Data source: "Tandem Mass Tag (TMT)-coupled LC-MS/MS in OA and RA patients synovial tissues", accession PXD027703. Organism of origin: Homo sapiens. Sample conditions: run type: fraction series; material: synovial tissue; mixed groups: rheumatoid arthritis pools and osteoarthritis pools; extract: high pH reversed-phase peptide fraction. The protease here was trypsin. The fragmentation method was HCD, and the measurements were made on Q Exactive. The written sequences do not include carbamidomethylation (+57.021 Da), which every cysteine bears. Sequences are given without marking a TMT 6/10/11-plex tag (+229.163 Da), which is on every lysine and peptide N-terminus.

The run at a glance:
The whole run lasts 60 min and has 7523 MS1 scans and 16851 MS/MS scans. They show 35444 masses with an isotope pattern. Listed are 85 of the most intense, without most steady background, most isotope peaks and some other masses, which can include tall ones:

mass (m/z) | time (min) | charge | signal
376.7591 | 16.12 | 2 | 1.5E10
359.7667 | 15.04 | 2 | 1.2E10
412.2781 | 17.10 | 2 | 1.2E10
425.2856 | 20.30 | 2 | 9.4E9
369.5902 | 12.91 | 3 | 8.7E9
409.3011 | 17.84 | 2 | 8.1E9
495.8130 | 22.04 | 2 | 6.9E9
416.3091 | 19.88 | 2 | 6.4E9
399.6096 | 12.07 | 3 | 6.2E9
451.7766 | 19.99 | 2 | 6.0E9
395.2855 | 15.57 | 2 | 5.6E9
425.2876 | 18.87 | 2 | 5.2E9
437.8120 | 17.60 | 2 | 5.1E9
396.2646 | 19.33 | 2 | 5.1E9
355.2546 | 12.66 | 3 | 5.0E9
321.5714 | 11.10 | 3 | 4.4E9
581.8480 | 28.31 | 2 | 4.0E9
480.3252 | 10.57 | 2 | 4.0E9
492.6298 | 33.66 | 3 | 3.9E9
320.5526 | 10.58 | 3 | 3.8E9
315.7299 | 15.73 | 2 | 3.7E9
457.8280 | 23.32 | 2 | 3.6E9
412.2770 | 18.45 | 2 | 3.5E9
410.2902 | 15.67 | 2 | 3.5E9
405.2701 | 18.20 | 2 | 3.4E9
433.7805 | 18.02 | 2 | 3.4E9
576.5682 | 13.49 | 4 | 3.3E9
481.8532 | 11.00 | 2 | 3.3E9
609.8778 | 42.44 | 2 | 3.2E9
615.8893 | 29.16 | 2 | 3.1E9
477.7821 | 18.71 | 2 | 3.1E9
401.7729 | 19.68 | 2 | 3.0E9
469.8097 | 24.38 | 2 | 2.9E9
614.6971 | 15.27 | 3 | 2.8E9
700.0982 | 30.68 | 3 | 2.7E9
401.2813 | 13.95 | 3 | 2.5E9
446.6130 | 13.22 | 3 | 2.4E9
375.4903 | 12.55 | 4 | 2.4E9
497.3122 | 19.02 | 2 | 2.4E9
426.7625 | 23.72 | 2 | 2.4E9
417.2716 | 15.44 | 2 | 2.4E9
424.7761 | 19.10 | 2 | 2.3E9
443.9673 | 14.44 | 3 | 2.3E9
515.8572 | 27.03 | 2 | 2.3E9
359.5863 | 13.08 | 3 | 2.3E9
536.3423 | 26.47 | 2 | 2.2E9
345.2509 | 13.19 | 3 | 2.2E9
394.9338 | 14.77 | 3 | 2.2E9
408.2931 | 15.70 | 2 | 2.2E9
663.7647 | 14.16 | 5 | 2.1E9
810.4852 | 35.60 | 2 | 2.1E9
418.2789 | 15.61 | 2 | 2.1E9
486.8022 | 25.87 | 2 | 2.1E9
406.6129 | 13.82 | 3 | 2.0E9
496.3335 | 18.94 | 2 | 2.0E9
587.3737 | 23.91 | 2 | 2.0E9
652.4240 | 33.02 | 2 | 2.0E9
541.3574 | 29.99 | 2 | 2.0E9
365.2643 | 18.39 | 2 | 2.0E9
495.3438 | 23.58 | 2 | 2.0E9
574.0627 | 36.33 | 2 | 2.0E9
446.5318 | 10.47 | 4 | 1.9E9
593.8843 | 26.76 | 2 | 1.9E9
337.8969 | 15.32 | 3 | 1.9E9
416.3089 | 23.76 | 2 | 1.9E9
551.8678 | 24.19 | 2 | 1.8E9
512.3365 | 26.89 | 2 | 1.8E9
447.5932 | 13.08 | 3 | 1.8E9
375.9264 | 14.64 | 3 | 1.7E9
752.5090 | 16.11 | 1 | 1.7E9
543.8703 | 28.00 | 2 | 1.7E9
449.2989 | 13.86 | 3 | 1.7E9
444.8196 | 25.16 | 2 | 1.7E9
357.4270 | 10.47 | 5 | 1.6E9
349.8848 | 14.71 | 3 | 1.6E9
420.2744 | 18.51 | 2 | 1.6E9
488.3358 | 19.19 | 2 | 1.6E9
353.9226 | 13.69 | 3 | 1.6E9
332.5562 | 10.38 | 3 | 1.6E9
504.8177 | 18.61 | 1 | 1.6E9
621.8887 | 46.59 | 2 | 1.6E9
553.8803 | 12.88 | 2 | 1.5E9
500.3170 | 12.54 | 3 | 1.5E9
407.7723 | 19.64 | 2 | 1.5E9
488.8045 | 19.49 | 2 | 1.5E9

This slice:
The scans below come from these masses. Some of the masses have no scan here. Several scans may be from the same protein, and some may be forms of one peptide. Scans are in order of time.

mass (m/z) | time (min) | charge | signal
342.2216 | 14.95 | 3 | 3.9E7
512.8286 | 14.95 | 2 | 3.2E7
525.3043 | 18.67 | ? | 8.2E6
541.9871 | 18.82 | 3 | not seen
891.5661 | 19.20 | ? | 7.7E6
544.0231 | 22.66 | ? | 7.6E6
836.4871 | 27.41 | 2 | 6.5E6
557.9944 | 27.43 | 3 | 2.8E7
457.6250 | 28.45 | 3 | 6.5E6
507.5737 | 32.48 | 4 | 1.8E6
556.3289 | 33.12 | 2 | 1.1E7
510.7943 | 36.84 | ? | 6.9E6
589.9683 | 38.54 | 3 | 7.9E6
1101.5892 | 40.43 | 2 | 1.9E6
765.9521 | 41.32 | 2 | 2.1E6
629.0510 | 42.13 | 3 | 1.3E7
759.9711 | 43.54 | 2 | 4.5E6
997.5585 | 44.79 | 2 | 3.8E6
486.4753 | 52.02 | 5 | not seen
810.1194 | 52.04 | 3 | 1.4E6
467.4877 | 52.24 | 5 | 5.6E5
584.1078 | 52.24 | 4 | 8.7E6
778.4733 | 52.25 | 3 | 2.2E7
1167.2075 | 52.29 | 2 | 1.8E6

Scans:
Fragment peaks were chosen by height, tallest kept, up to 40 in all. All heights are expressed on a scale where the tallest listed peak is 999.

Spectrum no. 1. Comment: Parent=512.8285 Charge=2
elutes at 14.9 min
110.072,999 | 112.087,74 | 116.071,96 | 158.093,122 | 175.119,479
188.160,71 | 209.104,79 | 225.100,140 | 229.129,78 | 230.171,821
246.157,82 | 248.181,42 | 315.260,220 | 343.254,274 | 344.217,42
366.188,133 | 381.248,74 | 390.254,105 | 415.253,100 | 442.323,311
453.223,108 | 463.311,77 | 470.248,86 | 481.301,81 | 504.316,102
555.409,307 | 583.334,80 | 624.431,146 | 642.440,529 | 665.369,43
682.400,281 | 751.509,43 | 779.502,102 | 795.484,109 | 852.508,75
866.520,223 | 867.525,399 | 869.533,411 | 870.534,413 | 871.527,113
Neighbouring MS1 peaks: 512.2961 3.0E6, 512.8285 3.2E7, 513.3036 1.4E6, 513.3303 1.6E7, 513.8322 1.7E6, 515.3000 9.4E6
Annotated peaks:
imm(H): 110.072
imm(R-NH3): 112.087
y1-NH3: 158.093
y1: 175.119
HA internal: 209.104
SH internal: 225.100
y2-NH3: 229.129
tag ion: 230.171
y2: 246.157
a1: 315.260
b1: 343.254
y3-NH3: 366.188
b5-H2O++: 381.248
b5++: 390.254
b2: 442.323
y4-NH3: 453.223
y4: 470.248
p-NH3++: 504.316
b3: 555.409
y5: 583.334
b4-H2O: 624.431
b4: 642.440
y6-NH3: 665.369
y6: 682.400
a5: 751.509
b5: 779.502
Suggested sequence: IVISHAR
Conf.: 99%
From: von Willebrand factor A domain-containing protein 1 (VWA1, Q6PCB0)

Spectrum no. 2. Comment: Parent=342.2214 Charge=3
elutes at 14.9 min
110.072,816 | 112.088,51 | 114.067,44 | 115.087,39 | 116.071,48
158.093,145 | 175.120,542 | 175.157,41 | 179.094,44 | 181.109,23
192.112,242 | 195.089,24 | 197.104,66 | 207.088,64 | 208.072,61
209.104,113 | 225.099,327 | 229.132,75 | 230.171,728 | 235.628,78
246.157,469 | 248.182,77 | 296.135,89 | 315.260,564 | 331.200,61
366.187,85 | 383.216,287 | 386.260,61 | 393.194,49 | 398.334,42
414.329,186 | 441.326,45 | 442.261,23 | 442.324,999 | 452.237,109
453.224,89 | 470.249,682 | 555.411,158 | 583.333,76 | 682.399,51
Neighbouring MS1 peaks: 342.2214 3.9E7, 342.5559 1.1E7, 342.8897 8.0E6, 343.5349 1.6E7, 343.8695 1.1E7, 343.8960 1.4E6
The same neutral mass as scan 1, in a different charge state and at about the same time. Shared peaks include scan 1's b2, b3, y1, y2, y4, y5 and y6.
Annotated peaks:
imm(H): 110.072
imm(R-NH3): 112.088
y1-NH3: 158.093
y1: 175.120
HA-CO internal: 181.109
y3++: 192.112
SH-CO internal: 197.104
SH-H2O internal: 207.088
HA internal: 209.104
SH internal: 225.099
y2-NH3: 229.132
tag ion: 230.171
y4++: 235.628
y2: 246.157
SHA internal: 296.135
a1: 315.260
y3-NH3: 366.187
y3: 383.216
a2: 414.329
b2: 442.324
y4-H2O: 452.237
y4-NH3: 453.224
y4: 470.249
b3: 555.411
y5: 583.333
y6: 682.399
Suggested sequence: IVISHAR
Conf.: 99%
From: von Willebrand factor A domain-containing protein 1 (VWA1, Q6PCB0)

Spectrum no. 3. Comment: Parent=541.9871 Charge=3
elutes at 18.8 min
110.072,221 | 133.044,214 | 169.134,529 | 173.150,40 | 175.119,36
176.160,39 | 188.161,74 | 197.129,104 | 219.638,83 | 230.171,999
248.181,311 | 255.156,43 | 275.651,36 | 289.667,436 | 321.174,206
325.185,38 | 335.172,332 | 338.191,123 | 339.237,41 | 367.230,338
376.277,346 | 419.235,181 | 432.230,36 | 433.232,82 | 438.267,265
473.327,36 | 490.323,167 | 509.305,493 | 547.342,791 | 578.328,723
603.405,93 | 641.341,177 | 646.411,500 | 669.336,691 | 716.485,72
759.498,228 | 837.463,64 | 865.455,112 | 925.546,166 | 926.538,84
Annotated peaks:
imm(H): 110.072
imm(C(cam)): 133.044
PV-CO internal: 169.134
PV internal: 197.129
b2++: 219.638
tag ion: 230.171
b3++: 255.156
b4++: 335.172
a1: 339.237
b1: 367.230
y1: 376.277
b6++: 433.232
b2: 438.267
y2: 490.323
b3: 509.305
y3: 547.342
a4: 641.341
y4: 646.411
b4: 669.336
y5: 759.498
a6: 837.463
b6: 865.455
Suggested sequence: HAACPVLVGNK
Conf.: 99%
From: Prolyl 4-hydroxylase subunit alpha-1 (P4HA1, P13674)

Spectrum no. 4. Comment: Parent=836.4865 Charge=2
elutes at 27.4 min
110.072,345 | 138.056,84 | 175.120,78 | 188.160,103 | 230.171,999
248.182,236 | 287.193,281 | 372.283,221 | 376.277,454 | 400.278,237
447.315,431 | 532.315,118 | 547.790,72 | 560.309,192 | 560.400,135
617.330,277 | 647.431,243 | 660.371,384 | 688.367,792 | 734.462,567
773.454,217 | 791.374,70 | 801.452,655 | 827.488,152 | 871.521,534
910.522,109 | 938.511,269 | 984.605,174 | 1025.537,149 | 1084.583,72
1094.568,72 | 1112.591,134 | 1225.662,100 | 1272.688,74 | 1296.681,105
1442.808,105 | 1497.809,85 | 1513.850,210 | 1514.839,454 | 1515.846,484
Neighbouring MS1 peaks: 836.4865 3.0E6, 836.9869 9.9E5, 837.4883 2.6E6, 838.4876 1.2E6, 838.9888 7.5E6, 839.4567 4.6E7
Annotated peaks:
imm(H): 110.072
tag ion: 230.171
b1: 287.193
a2: 372.283
y1: 376.277
b2: 400.278
y2: 447.315
a3: 532.315
b9-H2O++: 547.790
b3: 560.309
y3: 560.400
b4: 617.330
y4: 647.431
a5: 660.371
b5: 688.367
y5: 734.462
a6: 773.454
b6: 801.452
p-H2O++: 827.488
y6: 871.521
a7: 910.522
b7: 938.511
y7: 984.605
b8: 1025.537
b9-H2O: 1094.568
b10: 1225.662
y10: 1272.688
Suggested sequence: GLCGAIHSSIAK
Conf.: 99%
From: ATP synthase F(1) complex subunit gamma, mitochondrial (ATP5F1C, P36542)

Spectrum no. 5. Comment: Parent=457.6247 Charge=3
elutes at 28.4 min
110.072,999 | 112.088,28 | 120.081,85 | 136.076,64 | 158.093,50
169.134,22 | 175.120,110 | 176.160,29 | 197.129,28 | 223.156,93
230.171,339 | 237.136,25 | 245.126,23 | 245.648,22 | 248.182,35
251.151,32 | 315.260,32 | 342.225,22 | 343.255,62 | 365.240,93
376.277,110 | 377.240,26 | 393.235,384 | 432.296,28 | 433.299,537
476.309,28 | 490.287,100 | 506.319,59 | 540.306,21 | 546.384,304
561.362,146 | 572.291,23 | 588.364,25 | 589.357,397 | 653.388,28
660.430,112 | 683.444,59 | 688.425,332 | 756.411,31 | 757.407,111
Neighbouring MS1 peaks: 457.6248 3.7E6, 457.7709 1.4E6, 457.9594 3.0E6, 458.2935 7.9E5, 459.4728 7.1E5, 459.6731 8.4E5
Annotated peaks:
imm(H): 110.072
imm(Y): 136.076
PV-CO internal: 169.134
PV internal: 197.129
HI-CO internal: 223.156
tag ion: 230.171
VH internal: 237.136
HI internal: 251.151
y4++: 342.225
a1: 365.240
y1: 376.277
b1: 393.235
y2: 433.299
b2: 490.287
y3: 546.384
a3: 561.362
b3: 589.357
a4: 660.430
y4: 683.444
b4: 688.425
Suggested sequence: YPVVHIGK
Conf.: 99%
From: Procollagen-lysine,2-oxoglutarate 5-dioxygenase 2 (PLOD2, O00469)

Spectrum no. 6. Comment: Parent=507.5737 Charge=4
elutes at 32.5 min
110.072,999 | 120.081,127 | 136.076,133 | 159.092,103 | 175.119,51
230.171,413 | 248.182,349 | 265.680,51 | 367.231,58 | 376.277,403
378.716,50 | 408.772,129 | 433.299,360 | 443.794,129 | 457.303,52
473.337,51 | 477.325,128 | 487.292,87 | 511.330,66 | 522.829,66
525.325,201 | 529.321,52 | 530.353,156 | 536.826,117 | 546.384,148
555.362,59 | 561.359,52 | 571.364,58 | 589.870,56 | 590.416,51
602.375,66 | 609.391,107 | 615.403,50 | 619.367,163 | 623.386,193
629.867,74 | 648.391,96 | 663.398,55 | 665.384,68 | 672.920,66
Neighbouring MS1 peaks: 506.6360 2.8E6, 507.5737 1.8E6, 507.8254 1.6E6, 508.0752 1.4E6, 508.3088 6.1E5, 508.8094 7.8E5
Relative to scan 5, the neutral mass is about 656.41 Da heavier. The peaks in common include that scan's y1, y2 and y3.
Annotated peaks:
imm(H): 110.072
imm(Y): 136.076
tag ion: 230.171
y1: 376.277
y2: 433.299
b4++: 443.794
b5++: 525.325
b3: 529.321
y3: 546.384
b7++: 623.386
b8++: 672.920
Suggested sequence: LADKYPVVHIGK
Conf.: 99%
From: Procollagen-lysine,2-oxoglutarate 5-dioxygenase 2 (PLOD2, O00469)

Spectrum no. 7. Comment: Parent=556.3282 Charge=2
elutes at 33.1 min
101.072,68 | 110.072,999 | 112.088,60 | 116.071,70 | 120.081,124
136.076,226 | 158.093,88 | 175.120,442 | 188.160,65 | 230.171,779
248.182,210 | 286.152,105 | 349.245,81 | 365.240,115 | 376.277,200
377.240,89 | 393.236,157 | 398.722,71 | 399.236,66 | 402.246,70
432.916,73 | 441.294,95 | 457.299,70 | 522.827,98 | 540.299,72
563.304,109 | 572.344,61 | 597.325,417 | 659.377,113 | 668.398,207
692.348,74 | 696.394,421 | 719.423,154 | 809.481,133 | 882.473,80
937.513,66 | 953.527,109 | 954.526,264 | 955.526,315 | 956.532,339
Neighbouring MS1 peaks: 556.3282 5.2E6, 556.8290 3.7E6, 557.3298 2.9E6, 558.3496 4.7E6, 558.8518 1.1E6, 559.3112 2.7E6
Annotated peaks:
imm(Q): 101.072
imm(R-NH3): 112.088
imm(F): 120.081
imm(Y): 136.076
y1-NH3: 158.093
y1: 175.120
tag ion: 230.171
y2-NH3: 286.152
a1: 365.240
b1: 393.236
y3-NH3: 399.236
b2: 540.299
b3: 597.325
a4: 668.398
b4: 696.394
y6: 719.423
b5: 809.481
Suggested sequence: YFGVLQR
Conf.: 99%
From: Nurim (NRM, Q8IXM6)

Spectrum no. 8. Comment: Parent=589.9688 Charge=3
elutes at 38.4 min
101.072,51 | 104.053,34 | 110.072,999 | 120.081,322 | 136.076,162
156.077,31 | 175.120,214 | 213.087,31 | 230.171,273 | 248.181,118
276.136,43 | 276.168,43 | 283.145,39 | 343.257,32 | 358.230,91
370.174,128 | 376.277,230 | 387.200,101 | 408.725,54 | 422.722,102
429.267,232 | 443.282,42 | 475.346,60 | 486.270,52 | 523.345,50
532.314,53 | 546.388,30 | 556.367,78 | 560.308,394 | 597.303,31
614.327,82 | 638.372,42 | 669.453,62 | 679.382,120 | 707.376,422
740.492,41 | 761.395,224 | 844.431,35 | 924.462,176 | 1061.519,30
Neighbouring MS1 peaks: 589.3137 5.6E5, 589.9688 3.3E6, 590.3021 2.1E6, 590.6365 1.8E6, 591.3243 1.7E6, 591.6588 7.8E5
Annotated peaks:
imm(Q): 101.072
imm(M): 104.053
imm(H): 110.072
imm(F): 120.081
imm(Y): 136.076
y1: 175.120
PD internal: 213.087
tag ion: 230.171
FQ internal: 276.136
b1: 358.230
y3-NH3: 370.174
y3: 387.200
b5++: 422.722
b2: 429.267
y4: 486.270
a3: 532.314
b3: 560.308
y5-NH3: 597.303
y5: 614.327
a4: 679.382
b4: 707.376
y6: 761.395
b5: 844.431
y7: 924.462
y8: 1061.519
Suggested sequence: QAMFHYFQVPDR
Conf.: 99%
From: N-acetyl-D-glucosamine kinase (NAGK, Q9UJ70)

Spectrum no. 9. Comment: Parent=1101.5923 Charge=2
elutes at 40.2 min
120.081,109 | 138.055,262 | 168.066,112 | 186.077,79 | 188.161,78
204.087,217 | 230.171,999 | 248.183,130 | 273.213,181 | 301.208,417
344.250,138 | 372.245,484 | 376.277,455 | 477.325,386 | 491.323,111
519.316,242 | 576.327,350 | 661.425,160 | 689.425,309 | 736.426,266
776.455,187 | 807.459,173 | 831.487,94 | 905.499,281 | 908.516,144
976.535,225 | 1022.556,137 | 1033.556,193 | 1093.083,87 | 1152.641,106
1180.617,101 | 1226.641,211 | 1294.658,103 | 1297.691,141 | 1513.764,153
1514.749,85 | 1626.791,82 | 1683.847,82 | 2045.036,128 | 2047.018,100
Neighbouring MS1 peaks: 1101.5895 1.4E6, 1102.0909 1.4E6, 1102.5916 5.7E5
Annotated peaks:
imm(F): 120.081
tag ion: 230.171
a1: 273.213
b1: 301.208
a2: 344.250
b2: 372.245
y1: 376.277
y2: 477.325
a3: 491.323
b3: 519.316
b4: 576.327
a5: 661.425
b5: 689.425
y4: 736.426
b6: 776.455
y5: 807.459
b7: 905.499
y6: 908.516
b8: 976.535
y7: 1022.556
b9: 1033.556
p-NH3++: 1093.083
b10: 1180.617
y9: 1226.641
b11: 1294.658
y10: 1297.691
y12: 1513.764
b14: 1626.791
y14: 1683.847
Suggested sequence: AAFGLSEAGFNTACVTK
Conf.: 99%
From: Succinate dehydrogenase [ubiquinone] flavoprotein subunit, mitochondrial (SDHA, P31040)

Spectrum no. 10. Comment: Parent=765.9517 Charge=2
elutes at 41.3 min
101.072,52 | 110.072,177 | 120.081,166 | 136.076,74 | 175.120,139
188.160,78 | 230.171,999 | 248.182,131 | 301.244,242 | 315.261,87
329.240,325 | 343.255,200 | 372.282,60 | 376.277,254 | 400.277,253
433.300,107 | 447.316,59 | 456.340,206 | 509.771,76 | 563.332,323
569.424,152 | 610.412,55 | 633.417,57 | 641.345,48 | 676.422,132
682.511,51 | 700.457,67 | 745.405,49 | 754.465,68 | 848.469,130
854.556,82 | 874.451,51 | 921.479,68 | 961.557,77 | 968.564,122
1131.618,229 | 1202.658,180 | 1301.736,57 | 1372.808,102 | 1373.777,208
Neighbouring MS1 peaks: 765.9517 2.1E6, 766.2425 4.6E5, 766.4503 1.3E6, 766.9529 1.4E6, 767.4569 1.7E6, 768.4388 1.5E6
Annotated peaks:
imm(Q): 101.072
imm(F): 120.081
y1: 175.120
tag ion: 230.171
a1: 301.244
b1: 329.240
a2: 372.282
b2: 400.277
y4: 563.332
b4: 610.412
b6: 754.465
y8: 921.479
b8: 968.564
y10: 1131.618
y11: 1202.658
Suggested sequence: VAPLSGVDFQLR
Conf.: 99%
From: Alpha-1B-glycoprotein (A1BG, P04217)

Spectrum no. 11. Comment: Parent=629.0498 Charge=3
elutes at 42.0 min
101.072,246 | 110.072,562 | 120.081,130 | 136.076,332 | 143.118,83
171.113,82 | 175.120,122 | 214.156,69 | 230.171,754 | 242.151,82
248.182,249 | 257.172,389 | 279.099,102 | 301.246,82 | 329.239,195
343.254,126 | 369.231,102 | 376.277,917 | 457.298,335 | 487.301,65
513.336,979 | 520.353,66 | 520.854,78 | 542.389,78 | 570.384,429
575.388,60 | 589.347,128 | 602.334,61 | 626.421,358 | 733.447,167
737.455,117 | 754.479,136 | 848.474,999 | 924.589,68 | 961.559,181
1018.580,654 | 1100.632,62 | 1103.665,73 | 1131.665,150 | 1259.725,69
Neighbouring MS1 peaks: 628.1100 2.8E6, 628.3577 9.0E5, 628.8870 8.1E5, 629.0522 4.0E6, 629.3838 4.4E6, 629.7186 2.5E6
Annotated peaks:
imm(Q): 101.072
imm(H): 110.072
imm(Y): 136.076
LG-CO internal: 143.118
LG internal: 171.113
QL-CO internal: 214.156
tag ion: 230.171
QL internal: 242.151
y2++: 257.172
YD internal: 279.099
a1: 301.246
b1: 329.239
y4-NH3++: 369.231
y1: 376.277
b2: 457.298
y2: 513.336
a3: 542.389
b3: 570.384
y3: 626.421
b4: 733.447
y4-NH3: 737.455
y4: 754.479
b5: 848.474
y6: 924.589
b6: 961.559
b7: 1018.580
a8: 1103.665
b8: 1131.665
b9: 1259.725
Suggested sequence: VQLYDLGLQIHK
Conf.: 99%
From: Lipopolysaccharide-binding protein (LBP, P18428)

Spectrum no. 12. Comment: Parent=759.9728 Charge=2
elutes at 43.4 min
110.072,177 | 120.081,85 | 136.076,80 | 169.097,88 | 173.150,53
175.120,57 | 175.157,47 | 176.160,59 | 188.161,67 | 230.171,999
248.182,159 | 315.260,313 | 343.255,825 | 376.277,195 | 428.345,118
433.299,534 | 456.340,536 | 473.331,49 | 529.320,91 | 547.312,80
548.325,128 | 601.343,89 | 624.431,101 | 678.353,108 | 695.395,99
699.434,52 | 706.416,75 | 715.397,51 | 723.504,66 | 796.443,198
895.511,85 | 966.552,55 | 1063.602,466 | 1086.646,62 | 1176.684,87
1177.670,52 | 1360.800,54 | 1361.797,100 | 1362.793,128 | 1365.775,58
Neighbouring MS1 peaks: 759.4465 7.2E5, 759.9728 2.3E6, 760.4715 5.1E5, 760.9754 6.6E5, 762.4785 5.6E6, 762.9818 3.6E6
Annotated peaks:
imm(F): 120.081
PA internal: 169.097
tag ion: 230.171
a1: 315.260
b1: 343.255
y1: 376.277
a2: 428.345
y2: 433.299
b2: 456.340
y3: 548.325
b4: 624.431
y4: 695.395
b5: 723.504
y5: 796.443
y6: 895.511
y7: 966.552
y8: 1063.602
b8: 1086.646
y9: 1176.684
Suggested sequence: LLPAVTFDGK
Conf.: 99%
From: UDP-N-acetylhexosamine pyrophosphorylase-like protein 1 (UAP1L1, Q3KQV9)

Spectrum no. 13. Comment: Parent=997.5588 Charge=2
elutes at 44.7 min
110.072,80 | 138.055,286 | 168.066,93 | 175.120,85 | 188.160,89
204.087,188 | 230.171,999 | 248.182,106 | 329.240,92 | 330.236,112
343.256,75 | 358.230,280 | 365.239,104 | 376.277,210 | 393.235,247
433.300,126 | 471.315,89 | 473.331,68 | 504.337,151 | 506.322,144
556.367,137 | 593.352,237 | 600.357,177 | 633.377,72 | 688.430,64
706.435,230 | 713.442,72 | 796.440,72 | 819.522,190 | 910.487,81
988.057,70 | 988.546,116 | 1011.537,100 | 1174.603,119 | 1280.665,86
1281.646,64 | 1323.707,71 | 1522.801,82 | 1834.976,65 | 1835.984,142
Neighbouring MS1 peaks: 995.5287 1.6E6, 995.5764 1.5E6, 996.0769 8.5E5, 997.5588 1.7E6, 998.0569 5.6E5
Annotated peaks:
tag ion: 230.171
a1: 365.239
y1: 376.277
b1: 393.235
y2: 433.300
y3: 504.337
b2: 506.322
b3: 593.352
y4: 633.377
b4-H2O: 688.430
b4: 706.435
y5: 796.440
b5: 819.522
y6: 910.487
p-H2O++: 988.057
p-NH3++: 988.546
y7: 1011.537
y8: 1174.603
Suggested sequence: YISLIYTNYEAGK with an M+1 precursor
Conf.: 90%
From: Glutathione S-transferase P (GSTP1, P09211)

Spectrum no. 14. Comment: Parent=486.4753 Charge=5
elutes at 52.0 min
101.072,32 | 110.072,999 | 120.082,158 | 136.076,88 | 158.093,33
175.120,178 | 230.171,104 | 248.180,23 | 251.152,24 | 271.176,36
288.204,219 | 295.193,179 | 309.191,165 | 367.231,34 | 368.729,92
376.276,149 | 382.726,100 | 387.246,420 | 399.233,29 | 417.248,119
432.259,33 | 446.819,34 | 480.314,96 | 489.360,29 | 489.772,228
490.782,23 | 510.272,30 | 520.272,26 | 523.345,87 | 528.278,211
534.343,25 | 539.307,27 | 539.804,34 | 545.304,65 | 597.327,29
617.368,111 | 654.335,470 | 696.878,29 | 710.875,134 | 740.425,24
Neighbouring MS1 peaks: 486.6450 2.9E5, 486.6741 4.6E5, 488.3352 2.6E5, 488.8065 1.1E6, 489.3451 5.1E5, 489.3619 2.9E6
Annotated peaks:
imm(Q): 101.072
imm(H): 110.072
imm(F): 120.082
y1-NH3: 158.093
y1: 175.120
tag ion: 230.171
LH internal: 251.152
y2-NH3: 271.176
y2: 288.204
b3++: 309.191
b1: 367.231
b4++: 382.726
y3-H2O: 399.233
y3: 417.248
b5++: 432.259
b2: 480.314
b6++: 489.772
y4-NH3: 528.278
b7++: 539.307
y4: 545.304
b3: 617.368
b9++: 654.335
b10++: 710.875
y6-NH3: 740.425
Suggested sequence: HLHFVDVDDLHIIVQELR with an M+1 precursor
Conf.: 99%
From: von Willebrand factor A domain-containing protein 1 (VWA1, Q6PCB0)

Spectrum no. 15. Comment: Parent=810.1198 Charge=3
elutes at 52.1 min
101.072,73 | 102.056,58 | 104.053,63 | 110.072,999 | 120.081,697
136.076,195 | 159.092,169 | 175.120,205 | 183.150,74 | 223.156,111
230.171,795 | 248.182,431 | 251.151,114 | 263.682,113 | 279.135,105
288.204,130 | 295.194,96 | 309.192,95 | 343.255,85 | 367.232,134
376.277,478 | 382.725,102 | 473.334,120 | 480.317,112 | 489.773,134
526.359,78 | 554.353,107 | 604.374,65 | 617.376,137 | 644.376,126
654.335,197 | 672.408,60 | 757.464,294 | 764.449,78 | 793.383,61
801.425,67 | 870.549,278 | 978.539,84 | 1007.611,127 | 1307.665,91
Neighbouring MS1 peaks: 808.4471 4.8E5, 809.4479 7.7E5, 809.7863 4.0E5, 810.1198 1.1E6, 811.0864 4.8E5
Annotated peaks:
imm(Q): 101.072
imm(E): 102.056
imm(H): 110.072
imm(F): 120.081
y1: 175.120
LH-CO internal: 223.156
tag ion: 230.171
LH internal: 251.151
y2: 288.204
b3++: 309.192
b1: 367.232
b4++: 382.725
b2: 480.317
b6++: 489.773
b3: 617.376
y5: 644.376
b9++: 654.335
y6: 757.464
b4: 764.449
y7: 870.549
b6: 978.539
y8: 1007.611
b9: 1307.665
Suggested sequence: HLHFVDVDDLHIIVQELR with an M+1 precursor
Conf.: 99%
From: von Willebrand factor A domain-containing protein 1 (VWA1, Q6PCB0)

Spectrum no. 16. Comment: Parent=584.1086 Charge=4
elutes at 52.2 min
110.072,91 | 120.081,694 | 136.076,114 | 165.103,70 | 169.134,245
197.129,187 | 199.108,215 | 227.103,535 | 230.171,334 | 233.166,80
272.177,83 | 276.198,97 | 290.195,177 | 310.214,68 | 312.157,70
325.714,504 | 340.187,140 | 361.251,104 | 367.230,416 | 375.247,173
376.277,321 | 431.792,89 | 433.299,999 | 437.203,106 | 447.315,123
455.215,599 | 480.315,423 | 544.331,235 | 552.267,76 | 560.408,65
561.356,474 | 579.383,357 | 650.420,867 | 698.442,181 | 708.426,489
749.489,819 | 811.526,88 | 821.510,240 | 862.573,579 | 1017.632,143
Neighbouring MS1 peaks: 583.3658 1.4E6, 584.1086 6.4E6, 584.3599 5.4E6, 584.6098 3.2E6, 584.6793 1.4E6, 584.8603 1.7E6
Annotated peaks:
imm(H): 110.072
imm(F): 120.081
PV-CO internal: 169.134
PV internal: 197.129
PE-CO internal: 199.108
PE internal: 227.103
tag ion: 230.171
b3++: 290.195
VLP internal: 310.214
DPV internal: 312.157
b4++: 325.714
LPE internal: 340.187
b1: 367.230
b5++: 375.247
y1: 376.277
b6++: 431.792
y2: 433.299
PEID internal: 455.215
b2: 480.315
y3-NH3: 544.331
PEIDP internal: 552.267
y3: 561.356
b3: 579.383
b4: 650.420
y4: 708.426
b5: 749.489
y5: 821.510
b6: 862.573
y7: 1017.632
Suggested sequence: HIVAVLPEIDPVLFQGK
Conf.: 99%
From: N-acetyl-D-glucosamine kinase (NAGK, Q9UJ70)

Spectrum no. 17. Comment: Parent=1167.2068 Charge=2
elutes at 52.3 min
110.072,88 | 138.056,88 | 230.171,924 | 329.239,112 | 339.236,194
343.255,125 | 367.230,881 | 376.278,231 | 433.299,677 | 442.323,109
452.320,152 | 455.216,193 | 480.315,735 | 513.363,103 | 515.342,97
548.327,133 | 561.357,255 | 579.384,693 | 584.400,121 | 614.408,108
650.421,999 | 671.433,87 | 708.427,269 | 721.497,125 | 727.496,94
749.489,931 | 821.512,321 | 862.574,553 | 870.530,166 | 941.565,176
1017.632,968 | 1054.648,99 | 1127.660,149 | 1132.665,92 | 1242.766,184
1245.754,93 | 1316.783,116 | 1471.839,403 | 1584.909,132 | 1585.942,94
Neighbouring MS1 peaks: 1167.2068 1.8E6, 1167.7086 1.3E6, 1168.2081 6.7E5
Same neutral mass as scan 16, in a different charge state and at about the same time. The peaks in common include that scan's b5, b6, y1, y2, y3, y4, y5 and y7.
Annotated peaks:
imm(H): 110.072
tag ion: 230.171
a1: 339.236
b1: 367.230
y1: 376.278
y2: 433.299
a2: 452.320
PEID internal: 455.216
b2: 480.315
y3: 561.357
b3: 579.384
b4: 650.421
y4: 708.427
a5: 721.497
b5: 749.489
y5: 821.512
b6: 862.574
y7: 1017.632
y8: 1132.665
y9: 1245.754
b10: 1316.783
y11: 1471.839
Suggested sequence: HIVAVLPEIDPVLFQGK
Conf.: 99%
From: N-acetyl-D-glucosamine kinase (NAGK, Q9UJ70)

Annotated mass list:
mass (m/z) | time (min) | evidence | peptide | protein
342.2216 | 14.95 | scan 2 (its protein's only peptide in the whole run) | IVISHAR | VWA1 (rests on one peptide)
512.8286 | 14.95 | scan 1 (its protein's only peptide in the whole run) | IVISHAR | VWA1 (rests on one peptide)
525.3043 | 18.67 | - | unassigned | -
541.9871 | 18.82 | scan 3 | HAACPVLVGNK | P4HA1
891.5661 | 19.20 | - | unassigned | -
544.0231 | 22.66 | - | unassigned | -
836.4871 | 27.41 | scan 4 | GLCGAIHSSIAK | ATP5F1C
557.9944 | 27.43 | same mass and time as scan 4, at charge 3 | GLCGAIHSSIAK | ATP5F1C
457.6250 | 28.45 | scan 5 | YPVVHIGK | PLOD2
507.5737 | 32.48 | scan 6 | LADKYPVVHIGK | PLOD2
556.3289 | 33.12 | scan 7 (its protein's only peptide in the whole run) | YFGVLQR | NRM (rests on one peptide)
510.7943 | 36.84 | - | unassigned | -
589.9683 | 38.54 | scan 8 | QAMFHYFQVPDR | NAGK
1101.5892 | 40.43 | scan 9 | AAFGLSEAGFNTACVTK | SDHA
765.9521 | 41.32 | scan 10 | VAPLSGVDFQLR | A1BG
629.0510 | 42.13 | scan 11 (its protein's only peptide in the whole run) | VQLYDLGLQIHK | LBP (rests on one peptide)
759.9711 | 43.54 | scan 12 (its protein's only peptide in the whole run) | LLPAVTFDGK | UAP1L1 (rests on one peptide)
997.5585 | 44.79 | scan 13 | YISLIYTNYEAGK with an M+1 precursor | GSTP1
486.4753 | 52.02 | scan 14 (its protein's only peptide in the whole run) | HLHFVDVDDLHIIVQELR with an M+1 precursor | VWA1 (rests on one peptide)
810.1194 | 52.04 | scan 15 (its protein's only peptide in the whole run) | HLHFVDVDDLHIIVQELR with an M+1 precursor | VWA1 (rests on one peptide)
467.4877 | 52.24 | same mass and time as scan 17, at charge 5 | HIVAVLPEIDPVLFQGK | NAGK
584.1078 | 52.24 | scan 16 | HIVAVLPEIDPVLFQGK | NAGK
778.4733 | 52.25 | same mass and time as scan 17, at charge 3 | HIVAVLPEIDPVLFQGK | NAGK
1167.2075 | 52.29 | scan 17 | HIVAVLPEIDPVLFQGK | NAGK

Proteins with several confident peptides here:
- Scans 1, 2, 14 and 15: 2 peptides of von Willebrand factor A domain-containing protein 1 (VWA1, Q6PCB0). These scans cover residues 189-206 and 338-344 of its 445 residues.
- Scans 5 and 6: 2 peptides of Procollagen-lysine,2-oxoglutarate 5-dioxygenase 2 (PLOD2, O00469). These scans cover residues 150-161 of its 737 residues.
- Scans 8, 16 and 17: 2 peptides of N-acetyl-D-glucosamine kinase (NAGK, Q9UJ70). These scans cover residues 186-197 and 245-261 of its 344 residues.